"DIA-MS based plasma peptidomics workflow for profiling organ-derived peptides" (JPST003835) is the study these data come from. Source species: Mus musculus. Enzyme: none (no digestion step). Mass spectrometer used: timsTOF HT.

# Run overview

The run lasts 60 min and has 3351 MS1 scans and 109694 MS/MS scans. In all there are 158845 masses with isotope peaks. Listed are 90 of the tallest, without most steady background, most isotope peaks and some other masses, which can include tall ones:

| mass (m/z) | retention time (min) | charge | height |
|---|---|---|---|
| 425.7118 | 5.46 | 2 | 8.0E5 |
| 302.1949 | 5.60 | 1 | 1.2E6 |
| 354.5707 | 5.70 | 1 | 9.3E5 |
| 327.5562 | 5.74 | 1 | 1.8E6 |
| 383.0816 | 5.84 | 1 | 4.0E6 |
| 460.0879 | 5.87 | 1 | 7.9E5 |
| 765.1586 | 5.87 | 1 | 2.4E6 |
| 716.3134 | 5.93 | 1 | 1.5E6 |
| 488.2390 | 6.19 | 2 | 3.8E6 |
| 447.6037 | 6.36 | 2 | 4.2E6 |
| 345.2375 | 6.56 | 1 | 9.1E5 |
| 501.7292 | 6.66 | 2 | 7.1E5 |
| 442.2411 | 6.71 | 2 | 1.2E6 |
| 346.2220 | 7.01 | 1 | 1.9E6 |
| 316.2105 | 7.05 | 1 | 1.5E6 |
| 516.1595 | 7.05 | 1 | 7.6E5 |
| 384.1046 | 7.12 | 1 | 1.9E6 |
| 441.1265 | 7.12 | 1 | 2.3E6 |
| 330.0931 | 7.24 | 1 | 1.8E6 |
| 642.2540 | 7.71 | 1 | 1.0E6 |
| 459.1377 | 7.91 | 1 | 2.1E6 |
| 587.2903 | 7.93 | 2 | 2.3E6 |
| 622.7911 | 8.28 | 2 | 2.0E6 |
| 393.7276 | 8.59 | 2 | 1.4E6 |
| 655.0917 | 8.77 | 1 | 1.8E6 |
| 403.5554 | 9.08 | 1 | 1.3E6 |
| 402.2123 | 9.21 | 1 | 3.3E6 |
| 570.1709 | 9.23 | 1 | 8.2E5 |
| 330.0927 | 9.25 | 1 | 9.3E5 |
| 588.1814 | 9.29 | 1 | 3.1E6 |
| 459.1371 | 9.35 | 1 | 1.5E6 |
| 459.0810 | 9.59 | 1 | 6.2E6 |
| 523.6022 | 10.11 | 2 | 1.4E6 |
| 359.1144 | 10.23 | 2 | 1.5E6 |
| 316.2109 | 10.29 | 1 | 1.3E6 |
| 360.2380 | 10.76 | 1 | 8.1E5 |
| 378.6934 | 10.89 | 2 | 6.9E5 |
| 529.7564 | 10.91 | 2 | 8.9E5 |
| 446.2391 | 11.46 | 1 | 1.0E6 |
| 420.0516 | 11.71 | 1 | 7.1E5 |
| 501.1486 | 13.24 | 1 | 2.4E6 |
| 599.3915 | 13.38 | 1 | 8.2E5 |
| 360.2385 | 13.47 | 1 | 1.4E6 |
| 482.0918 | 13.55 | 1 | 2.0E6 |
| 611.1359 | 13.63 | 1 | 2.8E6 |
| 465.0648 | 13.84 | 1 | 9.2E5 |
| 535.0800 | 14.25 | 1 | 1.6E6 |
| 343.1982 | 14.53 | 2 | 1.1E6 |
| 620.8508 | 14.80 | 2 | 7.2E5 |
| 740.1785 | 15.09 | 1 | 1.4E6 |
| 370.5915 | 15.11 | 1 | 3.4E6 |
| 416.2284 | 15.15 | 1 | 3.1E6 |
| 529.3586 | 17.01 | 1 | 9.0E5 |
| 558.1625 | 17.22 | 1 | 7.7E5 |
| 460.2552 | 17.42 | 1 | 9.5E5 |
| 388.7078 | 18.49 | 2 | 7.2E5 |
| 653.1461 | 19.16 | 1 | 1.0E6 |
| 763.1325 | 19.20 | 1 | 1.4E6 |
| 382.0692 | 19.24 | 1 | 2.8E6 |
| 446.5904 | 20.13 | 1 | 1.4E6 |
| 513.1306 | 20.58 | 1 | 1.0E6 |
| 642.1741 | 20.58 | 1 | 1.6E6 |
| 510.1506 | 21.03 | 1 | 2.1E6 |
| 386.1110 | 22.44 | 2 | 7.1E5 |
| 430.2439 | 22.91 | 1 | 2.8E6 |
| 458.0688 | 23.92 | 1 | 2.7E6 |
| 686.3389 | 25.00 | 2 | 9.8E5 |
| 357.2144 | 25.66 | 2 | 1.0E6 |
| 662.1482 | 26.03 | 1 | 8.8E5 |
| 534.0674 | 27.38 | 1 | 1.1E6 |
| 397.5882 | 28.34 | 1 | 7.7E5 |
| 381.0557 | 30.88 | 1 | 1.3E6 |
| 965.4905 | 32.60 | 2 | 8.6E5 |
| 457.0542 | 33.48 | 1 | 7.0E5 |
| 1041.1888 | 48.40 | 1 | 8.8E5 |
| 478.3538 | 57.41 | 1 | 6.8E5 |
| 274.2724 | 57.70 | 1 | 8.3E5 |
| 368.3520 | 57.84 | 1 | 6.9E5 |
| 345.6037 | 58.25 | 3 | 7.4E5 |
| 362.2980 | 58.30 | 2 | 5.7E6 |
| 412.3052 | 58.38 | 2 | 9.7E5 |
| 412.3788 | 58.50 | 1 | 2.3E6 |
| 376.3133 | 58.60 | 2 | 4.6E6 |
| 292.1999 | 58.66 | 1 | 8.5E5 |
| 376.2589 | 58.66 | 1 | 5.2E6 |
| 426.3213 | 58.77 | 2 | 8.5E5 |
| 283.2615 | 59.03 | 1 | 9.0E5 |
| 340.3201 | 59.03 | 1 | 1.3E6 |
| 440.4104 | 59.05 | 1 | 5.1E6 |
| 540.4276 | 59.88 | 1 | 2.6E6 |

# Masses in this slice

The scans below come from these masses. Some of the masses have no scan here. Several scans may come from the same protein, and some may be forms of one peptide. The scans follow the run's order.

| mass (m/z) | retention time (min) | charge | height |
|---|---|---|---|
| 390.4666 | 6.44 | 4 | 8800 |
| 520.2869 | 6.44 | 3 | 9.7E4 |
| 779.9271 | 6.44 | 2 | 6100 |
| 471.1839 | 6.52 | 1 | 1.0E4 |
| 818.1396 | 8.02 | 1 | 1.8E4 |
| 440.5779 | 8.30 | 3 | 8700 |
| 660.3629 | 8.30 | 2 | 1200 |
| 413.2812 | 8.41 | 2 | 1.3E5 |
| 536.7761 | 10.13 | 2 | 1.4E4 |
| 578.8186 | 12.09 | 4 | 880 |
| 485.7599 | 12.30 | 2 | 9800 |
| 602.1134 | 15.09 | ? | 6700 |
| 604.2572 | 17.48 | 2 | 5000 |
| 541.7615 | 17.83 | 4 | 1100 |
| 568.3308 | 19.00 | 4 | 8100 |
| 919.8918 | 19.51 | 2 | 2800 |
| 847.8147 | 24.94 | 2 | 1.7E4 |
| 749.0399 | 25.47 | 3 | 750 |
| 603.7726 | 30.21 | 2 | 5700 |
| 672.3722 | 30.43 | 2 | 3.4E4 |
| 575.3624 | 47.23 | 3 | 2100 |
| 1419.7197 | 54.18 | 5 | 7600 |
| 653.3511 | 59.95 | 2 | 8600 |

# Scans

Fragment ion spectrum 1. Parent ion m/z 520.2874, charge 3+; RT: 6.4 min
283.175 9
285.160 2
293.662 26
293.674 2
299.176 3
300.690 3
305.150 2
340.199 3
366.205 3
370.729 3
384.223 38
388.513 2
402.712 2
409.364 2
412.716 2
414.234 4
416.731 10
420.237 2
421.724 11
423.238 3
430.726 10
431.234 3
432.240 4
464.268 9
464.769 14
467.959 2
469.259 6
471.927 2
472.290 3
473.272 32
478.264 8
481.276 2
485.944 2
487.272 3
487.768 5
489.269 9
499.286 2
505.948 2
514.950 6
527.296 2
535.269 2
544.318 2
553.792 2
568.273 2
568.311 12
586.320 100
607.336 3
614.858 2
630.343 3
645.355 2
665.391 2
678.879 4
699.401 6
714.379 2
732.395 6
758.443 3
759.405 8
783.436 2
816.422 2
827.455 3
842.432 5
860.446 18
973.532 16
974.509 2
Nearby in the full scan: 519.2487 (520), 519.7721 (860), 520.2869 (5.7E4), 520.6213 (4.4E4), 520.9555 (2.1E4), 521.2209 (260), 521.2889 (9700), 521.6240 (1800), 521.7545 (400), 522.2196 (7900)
Best match: GASKKSEATIPGKTPS
Posterior probability: 90%
Alternatives: nothing close
Source protein: Leydig cell tumor 10 kDa protein homolog (D8Ertd738e, Q8R1F0)
Labelled peaks: 283.18 PGK internal | 293.66 y6^2+ | 384.22 PGKT internal | 414.23 y4-18 | 421.72 b9-18^2+ | 430.73 b9^2+ | 432.24 y4 | 472.29 b5 | 473.27 KKSE internal | 478.26 b10-18^2+ | 481.28 PGKTP internal | 487.27 b10^2+ | 489.27 y5 | 568.31 y6-18 | 586.32 y6 | 678.88 b14^2+ | 699.40 y7 | 759.41 b8 | 783.44 y8-17 | 842.43 b9-18 | 860.45 b9 | 973.53 b10

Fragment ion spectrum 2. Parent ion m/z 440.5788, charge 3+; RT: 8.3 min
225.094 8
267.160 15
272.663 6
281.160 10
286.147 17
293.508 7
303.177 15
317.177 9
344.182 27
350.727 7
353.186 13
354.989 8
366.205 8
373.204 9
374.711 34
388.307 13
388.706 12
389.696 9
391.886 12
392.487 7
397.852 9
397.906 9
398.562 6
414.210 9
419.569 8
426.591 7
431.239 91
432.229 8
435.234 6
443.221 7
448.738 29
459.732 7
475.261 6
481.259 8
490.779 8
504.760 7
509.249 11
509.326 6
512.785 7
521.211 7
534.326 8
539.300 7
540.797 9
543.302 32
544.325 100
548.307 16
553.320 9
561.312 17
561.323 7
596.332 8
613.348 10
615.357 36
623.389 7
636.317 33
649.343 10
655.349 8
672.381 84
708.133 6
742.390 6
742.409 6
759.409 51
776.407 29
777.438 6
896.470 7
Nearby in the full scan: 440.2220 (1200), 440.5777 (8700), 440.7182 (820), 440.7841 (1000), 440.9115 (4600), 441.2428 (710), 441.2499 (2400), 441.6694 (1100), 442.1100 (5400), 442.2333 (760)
Best match: (pyro)-QLAKHSGALQRQ
Posterior probability: 99%
Alternatives: nothing close
Source protein: Cadherin-2 (Cdh2, P15116)
Labelled peaks: 272.66 y4^2+ | 281.16 b5^2+ | 286.15 y2-17 | 303.18 y2 | 344.18 b7-18^2+ | 353.19 b7^2+ | 388.71 b8^2+ | 414.21 y3-17 | 431.24 y3 | 448.74 y8^2+ | 512.79 y9^2+ | 539.30 y10-18^2+ | 543.30 b5-18 | 544.33 y4 | 548.31 y10^2+ | 561.31 b5 | 596.33 y11-17^2+ | 615.36 y5 | 655.35 y6-17 | 672.38 y6 | 742.39 y7-17 | 759.41 y7 | 776.41 b8 | 896.47 y8

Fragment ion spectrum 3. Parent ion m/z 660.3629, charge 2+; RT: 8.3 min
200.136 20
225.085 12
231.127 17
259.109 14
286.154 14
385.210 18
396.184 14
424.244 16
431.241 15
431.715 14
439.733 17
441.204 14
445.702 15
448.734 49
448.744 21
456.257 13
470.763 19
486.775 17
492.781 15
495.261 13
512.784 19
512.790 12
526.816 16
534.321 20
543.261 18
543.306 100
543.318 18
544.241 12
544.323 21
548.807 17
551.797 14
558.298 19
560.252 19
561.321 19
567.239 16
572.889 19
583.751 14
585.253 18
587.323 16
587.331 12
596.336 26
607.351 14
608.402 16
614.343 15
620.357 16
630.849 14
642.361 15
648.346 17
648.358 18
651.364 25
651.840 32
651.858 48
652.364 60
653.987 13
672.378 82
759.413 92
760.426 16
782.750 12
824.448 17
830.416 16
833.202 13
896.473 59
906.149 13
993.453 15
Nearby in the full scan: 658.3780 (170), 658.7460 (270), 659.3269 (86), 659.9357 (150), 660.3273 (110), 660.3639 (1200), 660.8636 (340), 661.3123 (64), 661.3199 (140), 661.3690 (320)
Same neutral mass as scan 2, in a different charge state and at about the same time. The peaks in common include scan 2's b5, y3, y4, y6, y7, y8, y8^2+ and y9^2+.
Best match: (pyro)-QLAKHSGALQRQ
Posterior probability: 99%
Alternatives: nothing close
Source protein: Cadherin-2 (Cdh2, P15116)
Labelled peaks: 286.15 y2-17 | 431.24 y3 | 439.73 y8-18^2+ | 448.73 y8^2+ | 512.78 y9^2+ | 543.31 b5-18 | 544.32 y4 | 561.32 b5 | 587.33 b11^2+ | 596.34 y11-17^2+ | 620.36 a6 | 648.35 b6 | 651.36 prec-18^2+ | 651.86 prec-17^2+ | 652.36 prec-17^2+ 13C | 672.38 y6 | 759.41 y7 | 896.47 y8

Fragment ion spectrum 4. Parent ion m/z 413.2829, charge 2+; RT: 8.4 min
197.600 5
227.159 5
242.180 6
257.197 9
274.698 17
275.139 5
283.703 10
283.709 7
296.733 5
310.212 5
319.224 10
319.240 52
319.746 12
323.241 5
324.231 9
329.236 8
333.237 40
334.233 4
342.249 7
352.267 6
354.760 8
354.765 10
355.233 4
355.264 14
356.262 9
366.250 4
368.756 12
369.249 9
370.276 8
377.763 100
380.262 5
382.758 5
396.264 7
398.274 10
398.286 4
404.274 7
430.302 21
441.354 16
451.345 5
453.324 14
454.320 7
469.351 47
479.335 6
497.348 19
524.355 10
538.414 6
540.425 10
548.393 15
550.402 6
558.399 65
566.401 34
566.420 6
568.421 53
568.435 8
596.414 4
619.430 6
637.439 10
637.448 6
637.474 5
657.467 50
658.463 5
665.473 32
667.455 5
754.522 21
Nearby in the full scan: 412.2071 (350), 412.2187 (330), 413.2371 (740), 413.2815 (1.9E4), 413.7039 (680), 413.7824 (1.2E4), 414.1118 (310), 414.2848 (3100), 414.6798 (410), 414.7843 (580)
Best match: APVKKLVA
Posterior probability: 99%
Alternatives: nothing close
Source protein: Large ribosomal subunit protein eL22 (Rpl22, P67984)
Labelled peaks: 319.22 b6^2+ | 329.24 y6^2+ | 368.76 b7^2+ | 369.25 y7-17^2+ | 377.76 y7^2+ | 396.26 b4 | 404.27 prec-18^2+ | 430.30 y4 | 469.35 VKKL internal | 524.36 b5 | 558.40 y5 | 566.40 PVKKL internal | 619.43 b6-18 | 637.44 b6 | 657.47 y6 | 665.47 PVKKLV internal | 754.52 y7

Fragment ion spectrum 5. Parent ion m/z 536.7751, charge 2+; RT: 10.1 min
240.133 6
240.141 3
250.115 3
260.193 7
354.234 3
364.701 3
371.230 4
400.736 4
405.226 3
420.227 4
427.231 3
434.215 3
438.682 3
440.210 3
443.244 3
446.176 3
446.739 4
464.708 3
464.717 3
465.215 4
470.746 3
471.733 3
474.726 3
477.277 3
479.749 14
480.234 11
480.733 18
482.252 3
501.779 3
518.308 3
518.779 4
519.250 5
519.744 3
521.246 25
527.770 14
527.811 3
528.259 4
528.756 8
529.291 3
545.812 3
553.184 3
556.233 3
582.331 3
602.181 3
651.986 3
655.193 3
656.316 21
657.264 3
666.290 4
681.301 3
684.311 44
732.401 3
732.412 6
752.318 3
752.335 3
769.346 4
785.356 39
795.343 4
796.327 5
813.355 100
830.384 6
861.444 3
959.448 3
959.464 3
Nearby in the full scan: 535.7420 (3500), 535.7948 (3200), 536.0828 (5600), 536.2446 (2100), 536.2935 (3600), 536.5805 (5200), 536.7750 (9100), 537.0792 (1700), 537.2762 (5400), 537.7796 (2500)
Best match: RNYSYEKL
Posterior probability: 98%
Alternatives: nothing close
Source protein: Junction plakoglobin (Jup, Q02257)
Labelled peaks: 260.19 y2 | 371.23 y3-18 | 434.22 b3 | 521.25 b4 | 527.77 prec-18^2+ | 528.26 prec-17^2+ | 656.32 a5 | 684.31 b5 | 785.36 a6 | 795.34 b6-18 | 796.33 b6-17 | 813.36 b6

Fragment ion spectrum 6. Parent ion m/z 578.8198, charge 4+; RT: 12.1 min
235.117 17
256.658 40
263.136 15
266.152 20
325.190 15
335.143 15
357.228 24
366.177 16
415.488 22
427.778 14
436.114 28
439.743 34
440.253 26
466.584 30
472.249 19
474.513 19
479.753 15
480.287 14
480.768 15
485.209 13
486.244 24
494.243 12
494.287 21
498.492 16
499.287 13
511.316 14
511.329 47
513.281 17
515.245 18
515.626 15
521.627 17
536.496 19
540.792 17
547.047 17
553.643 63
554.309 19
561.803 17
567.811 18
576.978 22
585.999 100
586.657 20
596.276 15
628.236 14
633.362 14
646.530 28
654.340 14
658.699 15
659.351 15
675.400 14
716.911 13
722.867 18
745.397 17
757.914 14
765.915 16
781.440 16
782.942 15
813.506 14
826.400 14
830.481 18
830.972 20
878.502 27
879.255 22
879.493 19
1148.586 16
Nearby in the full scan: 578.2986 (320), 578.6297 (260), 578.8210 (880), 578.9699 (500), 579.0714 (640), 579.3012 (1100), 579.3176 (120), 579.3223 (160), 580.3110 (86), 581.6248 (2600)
Best match: PPHPGPAKPTPRATRVHAPSQL
Posterior probability: 40%
Alternatives: something unlisted (60%)
Source protein: Uncharacterized protein (9330154J02Rik, Q8BXZ2), if the peptide is right
Labelled peaks: 440.25 b9^2+ | 486.24 b5 | 553.64 y15^3+ | 554.31 b16^3+ | 654.34 b7 | 765.92 y14^2+ | 781.44 b15^2+ | 830.97 b16^2+ | 879.49 b9

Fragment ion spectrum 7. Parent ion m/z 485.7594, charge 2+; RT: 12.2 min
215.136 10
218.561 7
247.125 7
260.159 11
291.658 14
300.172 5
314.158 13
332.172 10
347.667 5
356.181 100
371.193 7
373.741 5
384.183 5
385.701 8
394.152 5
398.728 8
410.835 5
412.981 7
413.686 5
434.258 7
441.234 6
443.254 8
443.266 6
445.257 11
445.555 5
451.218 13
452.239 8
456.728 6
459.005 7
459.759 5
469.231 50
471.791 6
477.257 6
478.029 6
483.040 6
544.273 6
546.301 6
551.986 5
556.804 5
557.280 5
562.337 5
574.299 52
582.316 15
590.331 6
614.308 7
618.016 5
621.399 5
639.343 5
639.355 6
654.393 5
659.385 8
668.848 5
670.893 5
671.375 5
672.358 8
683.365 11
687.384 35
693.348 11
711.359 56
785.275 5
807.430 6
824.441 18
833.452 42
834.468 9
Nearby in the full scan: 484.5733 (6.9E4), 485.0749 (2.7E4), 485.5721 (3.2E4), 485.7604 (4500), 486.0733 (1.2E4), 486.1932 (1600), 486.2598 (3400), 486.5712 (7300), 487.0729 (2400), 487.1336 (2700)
Best match: HPPHIEIQ
Posterior probability: 99%
Alternatives: nothing close
Source protein: Beta-2-microglobulin (B2m, P01887)
Labelled peaks: 260.16 y2 | 291.66 b5^2+ | 314.16 b3-18 | 332.17 b3 | 356.18 b6^2+ | 371.19 y3-18 | 441.23 a4 | 445.26 PPHI internal | 451.22 b4-18 | 469.23 b4 | 574.30 PPHIE internal | 582.32 b5 | 590.33 PHIEI internal | 639.34 y5 | 683.37 a6 | 687.38 PPHIEI internal | 693.35 b6-18 | 711.36 b6 | 824.44 b7 | 833.45 y7

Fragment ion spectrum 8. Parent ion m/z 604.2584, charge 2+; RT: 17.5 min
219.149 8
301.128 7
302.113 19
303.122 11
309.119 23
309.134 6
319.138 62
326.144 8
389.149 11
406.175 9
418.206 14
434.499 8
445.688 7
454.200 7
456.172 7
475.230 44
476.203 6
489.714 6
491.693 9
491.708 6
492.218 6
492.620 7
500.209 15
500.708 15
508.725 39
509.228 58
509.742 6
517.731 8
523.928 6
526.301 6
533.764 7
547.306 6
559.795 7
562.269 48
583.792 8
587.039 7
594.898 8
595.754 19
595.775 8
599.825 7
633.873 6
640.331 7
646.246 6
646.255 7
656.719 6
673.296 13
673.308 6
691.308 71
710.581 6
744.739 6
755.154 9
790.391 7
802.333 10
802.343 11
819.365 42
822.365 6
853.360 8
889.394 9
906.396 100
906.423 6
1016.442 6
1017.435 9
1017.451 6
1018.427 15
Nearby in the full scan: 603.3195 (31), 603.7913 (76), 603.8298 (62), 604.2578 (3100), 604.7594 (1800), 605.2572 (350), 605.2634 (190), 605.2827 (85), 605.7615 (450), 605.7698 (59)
Best match: (ac)-MQSQESGVHY
Posterior probability: 99%
Alternatives: nothing close
Source protein: Small integral membrane protein 1 (Smim1, P0C8K7)
Labelled peaks: 301.13 y2-18 | 302.11 b2 | 319.14 y2 | 389.15 b3 | 418.21 y3 | 475.23 y4 | 508.73 y9-18^2+ | 517.73 y9^2+ | 562.27 y5 | 595.75 prec-17^2+ | 646.25 b5 | 673.30 y6-18 | 691.31 y6 | 802.33 y7-17 | 819.37 y7 | 906.40 y8 | 1016.44 y9-18 | 1017.44 y9-17 | 1017.45 y9-18 13C

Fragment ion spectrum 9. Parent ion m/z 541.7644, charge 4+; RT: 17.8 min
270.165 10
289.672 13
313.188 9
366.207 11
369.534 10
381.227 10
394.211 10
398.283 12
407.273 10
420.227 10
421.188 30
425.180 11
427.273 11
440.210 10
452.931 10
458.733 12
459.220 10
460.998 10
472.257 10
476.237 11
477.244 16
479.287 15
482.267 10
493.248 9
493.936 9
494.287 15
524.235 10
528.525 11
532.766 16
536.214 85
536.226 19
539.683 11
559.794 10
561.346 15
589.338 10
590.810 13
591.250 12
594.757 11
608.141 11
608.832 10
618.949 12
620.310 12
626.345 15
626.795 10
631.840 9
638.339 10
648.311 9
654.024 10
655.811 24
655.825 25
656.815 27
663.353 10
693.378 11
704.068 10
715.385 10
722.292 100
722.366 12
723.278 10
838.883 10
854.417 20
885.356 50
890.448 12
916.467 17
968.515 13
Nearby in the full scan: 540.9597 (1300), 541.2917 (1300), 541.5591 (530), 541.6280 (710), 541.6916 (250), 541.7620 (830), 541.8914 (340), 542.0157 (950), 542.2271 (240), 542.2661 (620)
Best match: VKHASMAEPKTVYWDRDM
Posterior probability: 90%
Alternatives: nothing close
Source protein: Beta-2-microglobulin (B2m, P01887)
Labelled peaks: 394.21 b11^3+ | 421.19 y3 | 476.24 b9^2+ | 536.21 y4 | 589.34 PKTVY internal | 590.81 b11^2+ | 631.84 b12-17^2+ | 655.81 y10^2+ | 722.29 y5 | 854.42 b8 | 885.36 y6

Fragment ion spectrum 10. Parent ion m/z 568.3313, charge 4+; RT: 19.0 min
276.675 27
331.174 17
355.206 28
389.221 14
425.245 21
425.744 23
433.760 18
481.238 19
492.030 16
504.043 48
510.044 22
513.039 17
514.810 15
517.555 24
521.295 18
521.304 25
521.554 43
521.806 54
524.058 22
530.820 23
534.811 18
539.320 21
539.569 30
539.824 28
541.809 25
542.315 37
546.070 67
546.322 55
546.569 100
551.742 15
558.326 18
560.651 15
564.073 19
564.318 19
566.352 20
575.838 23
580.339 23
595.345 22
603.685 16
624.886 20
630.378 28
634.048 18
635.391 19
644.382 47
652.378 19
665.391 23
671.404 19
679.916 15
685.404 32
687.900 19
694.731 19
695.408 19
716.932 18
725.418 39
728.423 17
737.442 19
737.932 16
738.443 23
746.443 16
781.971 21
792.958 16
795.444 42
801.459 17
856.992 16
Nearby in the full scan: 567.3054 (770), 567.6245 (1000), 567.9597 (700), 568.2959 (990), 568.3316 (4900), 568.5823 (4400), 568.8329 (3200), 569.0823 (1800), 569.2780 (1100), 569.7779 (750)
Best match: PSKGPLQSVQVFGRKKTATAVA
Posterior probability: 60%
Alternatives: something unlisted (40%)
Source protein: Small ribosomal subunit protein uS9 (Rps16, P14131), if the peptide is right
Labelled peaks: 389.22 b8-18^2+ | 564.07 prec-17^4+ | 564.32 y16^3+ | 580.34 b6 | 624.89 y12^2+ | 694.73 b20^3+ | 738.44 y14^2+ | 795.44 b8

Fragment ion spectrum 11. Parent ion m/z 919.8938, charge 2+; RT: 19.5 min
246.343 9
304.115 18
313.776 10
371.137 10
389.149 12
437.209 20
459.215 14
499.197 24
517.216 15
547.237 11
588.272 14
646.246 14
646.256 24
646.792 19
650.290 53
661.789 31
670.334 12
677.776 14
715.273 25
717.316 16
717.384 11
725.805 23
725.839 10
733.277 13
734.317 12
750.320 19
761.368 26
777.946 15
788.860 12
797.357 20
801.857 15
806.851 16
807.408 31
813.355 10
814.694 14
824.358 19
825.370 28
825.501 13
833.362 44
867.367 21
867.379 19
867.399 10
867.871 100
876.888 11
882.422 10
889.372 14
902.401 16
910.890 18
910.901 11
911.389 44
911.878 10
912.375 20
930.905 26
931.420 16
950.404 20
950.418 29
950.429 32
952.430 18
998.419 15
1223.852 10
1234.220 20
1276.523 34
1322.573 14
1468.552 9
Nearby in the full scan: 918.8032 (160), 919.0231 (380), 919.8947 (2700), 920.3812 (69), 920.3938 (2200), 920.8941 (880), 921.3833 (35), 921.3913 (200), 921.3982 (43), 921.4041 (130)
Relative to scan 8, the neutral mass is about 631.27 Da heavier. Shared peaks include scan 8's b3 and b5. Shifted by that mass, divided by the ion's charge: that scan's y2 to 950.42 (y7 here), y6 to 1322.57 (y11 here), y9^2+ to 833.36 (y14^2+ here).
Best match: (ac)-MQSQESGVHYSRWDS
Posterior probability: 99%
Alternatives: nothing close
Source protein: Small integral membrane protein 1 (Smim1, P0C8K7)
Labelled peaks: 371.14 b3-18 | 389.15 b3 | 499.20 b4-18 | 517.22 b4 | 588.27 y10-18^2+ | 646.25 b5 | 650.29 y5 | 661.79 y11^2+ | 715.27 b6-18 | 717.32 y12-17^2+ | 733.28 b6 | 813.36 y6 | 824.36 y14-18^2+ | 833.36 y14^2+ | 867.37 b14^2+ | 889.37 b8 | 910.89 prec-18^2+ | 911.39 prec-17^2+ | 950.42 y7 | 1276.52 b11 | 1322.57 y11

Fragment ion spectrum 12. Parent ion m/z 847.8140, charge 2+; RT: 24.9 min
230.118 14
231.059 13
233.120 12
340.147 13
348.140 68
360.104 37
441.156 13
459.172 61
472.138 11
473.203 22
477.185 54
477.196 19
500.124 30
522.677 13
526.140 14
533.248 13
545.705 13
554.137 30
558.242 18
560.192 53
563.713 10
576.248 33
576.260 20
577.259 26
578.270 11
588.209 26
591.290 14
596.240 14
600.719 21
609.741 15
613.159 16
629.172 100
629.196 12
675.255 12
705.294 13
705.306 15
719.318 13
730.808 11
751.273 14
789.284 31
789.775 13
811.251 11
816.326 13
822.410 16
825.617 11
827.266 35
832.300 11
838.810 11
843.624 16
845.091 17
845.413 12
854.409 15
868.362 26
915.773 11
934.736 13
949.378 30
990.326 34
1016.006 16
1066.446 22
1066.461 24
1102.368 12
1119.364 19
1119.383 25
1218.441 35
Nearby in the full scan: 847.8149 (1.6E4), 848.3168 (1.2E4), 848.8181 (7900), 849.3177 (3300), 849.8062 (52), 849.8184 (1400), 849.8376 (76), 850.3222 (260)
Best match: DDEDVEDGDEVEEEA
Posterior probability: 90%
Alternatives: nothing close
Source protein: Amyloid-beta precursor protein (App, P12023)
Labelled peaks: 231.06 b2 | 348.14 y3 | 360.10 b3 | 459.17 y4-18 | 477.19 y4 | 558.24 y5-18 | 576.25 y5 | 705.29 y6 | 838.81 prec-18^2+ | 990.33 b9 | 1119.36 b10 | 1218.44 b11

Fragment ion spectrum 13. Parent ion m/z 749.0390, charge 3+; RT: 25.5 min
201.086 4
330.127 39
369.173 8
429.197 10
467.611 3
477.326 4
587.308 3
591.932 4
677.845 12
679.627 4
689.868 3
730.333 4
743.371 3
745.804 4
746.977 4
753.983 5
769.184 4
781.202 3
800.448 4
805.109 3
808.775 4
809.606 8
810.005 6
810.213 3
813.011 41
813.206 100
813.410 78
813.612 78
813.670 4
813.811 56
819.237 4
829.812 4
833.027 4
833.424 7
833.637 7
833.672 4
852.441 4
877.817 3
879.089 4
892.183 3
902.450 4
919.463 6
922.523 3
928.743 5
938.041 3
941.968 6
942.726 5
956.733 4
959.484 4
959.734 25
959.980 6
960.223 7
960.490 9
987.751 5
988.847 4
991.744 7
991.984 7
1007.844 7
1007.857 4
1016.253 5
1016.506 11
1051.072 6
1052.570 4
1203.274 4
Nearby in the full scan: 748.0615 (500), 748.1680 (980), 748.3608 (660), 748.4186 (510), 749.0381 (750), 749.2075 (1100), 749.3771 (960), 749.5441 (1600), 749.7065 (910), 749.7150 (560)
Best match: no reliable match

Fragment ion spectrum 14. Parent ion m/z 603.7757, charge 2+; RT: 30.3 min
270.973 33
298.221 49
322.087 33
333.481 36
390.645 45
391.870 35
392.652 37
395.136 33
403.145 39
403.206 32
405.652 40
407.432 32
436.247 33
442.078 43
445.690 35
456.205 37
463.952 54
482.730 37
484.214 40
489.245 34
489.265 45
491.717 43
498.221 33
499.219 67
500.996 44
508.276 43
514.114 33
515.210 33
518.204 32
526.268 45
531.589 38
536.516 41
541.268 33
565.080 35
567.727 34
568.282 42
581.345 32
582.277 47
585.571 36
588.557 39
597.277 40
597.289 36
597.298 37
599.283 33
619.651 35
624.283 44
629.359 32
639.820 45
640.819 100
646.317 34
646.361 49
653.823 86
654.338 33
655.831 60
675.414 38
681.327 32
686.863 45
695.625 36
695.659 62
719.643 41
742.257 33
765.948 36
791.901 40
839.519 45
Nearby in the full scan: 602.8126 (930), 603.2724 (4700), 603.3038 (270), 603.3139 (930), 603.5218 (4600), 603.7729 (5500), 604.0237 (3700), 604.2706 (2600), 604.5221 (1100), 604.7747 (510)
Best match: unknown

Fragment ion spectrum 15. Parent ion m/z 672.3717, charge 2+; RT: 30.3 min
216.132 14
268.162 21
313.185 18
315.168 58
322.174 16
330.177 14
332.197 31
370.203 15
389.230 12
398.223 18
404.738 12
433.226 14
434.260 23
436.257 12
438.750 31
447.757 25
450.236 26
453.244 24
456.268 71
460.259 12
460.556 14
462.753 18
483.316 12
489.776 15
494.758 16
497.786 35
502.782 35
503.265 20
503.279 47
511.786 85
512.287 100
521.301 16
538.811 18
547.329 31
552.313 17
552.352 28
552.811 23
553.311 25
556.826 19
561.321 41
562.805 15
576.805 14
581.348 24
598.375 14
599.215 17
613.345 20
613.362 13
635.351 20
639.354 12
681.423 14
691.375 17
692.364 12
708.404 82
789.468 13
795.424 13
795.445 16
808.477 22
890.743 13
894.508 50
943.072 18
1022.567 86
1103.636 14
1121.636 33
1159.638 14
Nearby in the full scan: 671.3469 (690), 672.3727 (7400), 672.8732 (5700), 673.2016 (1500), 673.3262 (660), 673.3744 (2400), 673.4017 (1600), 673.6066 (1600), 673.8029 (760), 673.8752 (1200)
Best match: PSKGPLQSVQVFG
Posterior probability: 99%
Alternatives: nothing close
Source protein: Small ribosomal subunit protein uS9 (Rps16, P14131)
Labelled peaks: 313.19 b3 | 315.17 QSV internal | 322.17 y3 | 398.22 b8^2+ | 438.75 b9-18^2+ | 447.76 b9^2+ | 450.24 y4 | 502.78 b10-18^2+ | 511.79 b10^2+ | 512.29 b10^2+ 13C | 552.31 b11-18^2+ | 552.81 b11-17^2+ | 553.31 b11-17^2+ 13C | 561.32 b11^2+ | 691.38 b7-17 | 708.40 b7 | 795.45 b8 | 894.51 b9 | 1022.57 b10 | 1121.64 b11 | 1159.64 y11

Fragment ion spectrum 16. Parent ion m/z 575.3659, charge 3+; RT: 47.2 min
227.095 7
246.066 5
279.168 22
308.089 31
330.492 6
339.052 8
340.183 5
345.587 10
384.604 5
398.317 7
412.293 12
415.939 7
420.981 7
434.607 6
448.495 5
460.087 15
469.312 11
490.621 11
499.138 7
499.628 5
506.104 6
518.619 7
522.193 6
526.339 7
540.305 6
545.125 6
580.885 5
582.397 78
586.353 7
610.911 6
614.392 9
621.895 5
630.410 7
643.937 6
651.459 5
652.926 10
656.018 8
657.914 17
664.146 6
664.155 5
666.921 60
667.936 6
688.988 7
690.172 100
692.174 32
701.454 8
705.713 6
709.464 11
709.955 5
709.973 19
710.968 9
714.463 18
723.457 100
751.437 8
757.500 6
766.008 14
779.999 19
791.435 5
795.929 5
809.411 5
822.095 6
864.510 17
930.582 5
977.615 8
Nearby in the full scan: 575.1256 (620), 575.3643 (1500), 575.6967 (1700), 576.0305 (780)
Best match: VALKGIPKVLSPELLF
Posterior probability: 90%
Alternatives: nothing close
Source protein: Fucose mutarotase (Fuom, Q8R2K1)
Labelled peaks: 279.17 y2 | 412.29 b4 | 469.31 b5 | 582.40 b6 | 657.91 b13-18^2+ | 666.92 b13^2+ | 723.46 b14^2+ | 780.00 b15^2+

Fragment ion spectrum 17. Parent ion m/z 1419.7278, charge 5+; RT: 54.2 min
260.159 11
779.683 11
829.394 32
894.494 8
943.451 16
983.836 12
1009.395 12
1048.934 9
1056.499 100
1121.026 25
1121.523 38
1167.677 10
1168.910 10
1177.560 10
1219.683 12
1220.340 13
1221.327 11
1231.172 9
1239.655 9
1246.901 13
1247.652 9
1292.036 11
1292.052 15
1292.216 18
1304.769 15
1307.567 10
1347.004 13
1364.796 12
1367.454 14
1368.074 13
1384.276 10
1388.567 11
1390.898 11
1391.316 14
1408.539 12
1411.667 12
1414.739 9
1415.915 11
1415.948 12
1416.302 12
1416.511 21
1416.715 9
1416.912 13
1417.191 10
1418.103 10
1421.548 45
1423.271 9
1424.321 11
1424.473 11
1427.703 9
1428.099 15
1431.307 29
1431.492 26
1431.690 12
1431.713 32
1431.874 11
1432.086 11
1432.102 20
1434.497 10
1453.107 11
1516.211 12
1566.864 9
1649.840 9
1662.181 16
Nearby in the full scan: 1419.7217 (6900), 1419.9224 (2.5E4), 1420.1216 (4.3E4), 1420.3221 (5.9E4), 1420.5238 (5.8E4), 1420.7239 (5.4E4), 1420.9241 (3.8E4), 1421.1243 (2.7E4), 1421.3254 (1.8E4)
Best match: unidentified

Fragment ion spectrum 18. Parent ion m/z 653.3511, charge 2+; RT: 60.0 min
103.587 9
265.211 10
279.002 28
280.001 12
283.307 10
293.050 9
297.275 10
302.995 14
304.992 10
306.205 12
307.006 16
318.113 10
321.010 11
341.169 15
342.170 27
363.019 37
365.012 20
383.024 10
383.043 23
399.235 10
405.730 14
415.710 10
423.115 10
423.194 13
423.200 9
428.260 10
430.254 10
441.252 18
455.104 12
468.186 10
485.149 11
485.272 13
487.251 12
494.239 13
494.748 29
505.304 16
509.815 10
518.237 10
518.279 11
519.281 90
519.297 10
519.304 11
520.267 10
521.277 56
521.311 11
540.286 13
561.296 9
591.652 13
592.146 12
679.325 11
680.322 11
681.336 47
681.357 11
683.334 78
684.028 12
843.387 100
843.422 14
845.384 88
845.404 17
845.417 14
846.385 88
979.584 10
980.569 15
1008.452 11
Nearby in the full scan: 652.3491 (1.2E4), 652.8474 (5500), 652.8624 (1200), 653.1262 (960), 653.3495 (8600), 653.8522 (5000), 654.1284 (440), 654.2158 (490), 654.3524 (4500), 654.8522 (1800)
Best match: none found

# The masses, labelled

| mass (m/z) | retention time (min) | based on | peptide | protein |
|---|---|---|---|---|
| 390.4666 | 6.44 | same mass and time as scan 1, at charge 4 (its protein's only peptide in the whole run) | GASKKSEATIPGKTPS | D8Ertd738e (rests on one peptide) |
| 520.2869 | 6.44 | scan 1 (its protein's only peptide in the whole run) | GASKKSEATIPGKTPS | D8Ertd738e (rests on one peptide) |
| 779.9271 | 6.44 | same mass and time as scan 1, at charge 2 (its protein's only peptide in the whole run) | GASKKSEATIPGKTPS | D8Ertd738e (rests on one peptide) |
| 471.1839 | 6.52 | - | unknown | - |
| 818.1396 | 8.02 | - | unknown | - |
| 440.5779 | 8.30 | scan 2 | (pyro)-QLAKHSGALQRQ | Cdh2 |
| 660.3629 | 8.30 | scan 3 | (pyro)-QLAKHSGALQRQ | Cdh2 |
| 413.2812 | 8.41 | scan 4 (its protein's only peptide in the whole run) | APVKKLVA | Rpl22 (rests on one peptide) |
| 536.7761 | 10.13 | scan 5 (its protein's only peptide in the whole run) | RNYSYEKL | Jup (rests on one peptide) |
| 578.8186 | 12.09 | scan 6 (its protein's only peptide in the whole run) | PPHPGPAKPTPRATRVHAPSQL (only a guess) | Uncharacterized protein (Q8BXZ2), if the peptide is right (rests on one peptide) |
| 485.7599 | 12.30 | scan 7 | HPPHIEIQ | B2m |
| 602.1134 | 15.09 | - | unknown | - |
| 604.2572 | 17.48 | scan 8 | (ac)-MQSQESGVHY | Smim1 |
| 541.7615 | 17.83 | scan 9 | VKHASMAEPKTVYWDRDM | B2m |
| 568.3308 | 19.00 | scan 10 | PSKGPLQSVQVFGRKKTATAVA (uncertain) | Rps16, if the peptide is right |
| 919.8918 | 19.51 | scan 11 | (ac)-MQSQESGVHYSRWDS | Smim1 |
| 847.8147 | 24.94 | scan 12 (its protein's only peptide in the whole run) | DDEDVEDGDEVEEEA | App (rests on one peptide) |
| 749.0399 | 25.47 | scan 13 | unknown | - |
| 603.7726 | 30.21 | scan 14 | unknown | - |
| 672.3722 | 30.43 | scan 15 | PSKGPLQSVQVFG | Rps16 |
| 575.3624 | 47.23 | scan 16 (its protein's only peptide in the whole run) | VALKGIPKVLSPELLF | Fuom (rests on one peptide) |
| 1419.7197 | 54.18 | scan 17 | unknown | - |
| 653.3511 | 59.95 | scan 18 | unknown | - |

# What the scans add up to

- Scans 7 and 9: 2 peptides of Beta-2-microglobulin (B2m, P01887). These scans cover residues 51-58 and 102-119 of its 119 residues.
- Scans 8 and 11: 2 peptides of Small integral membrane protein 1 (Smim1, P0C8K7). These scans cover residues 1-15 of its 78 residues.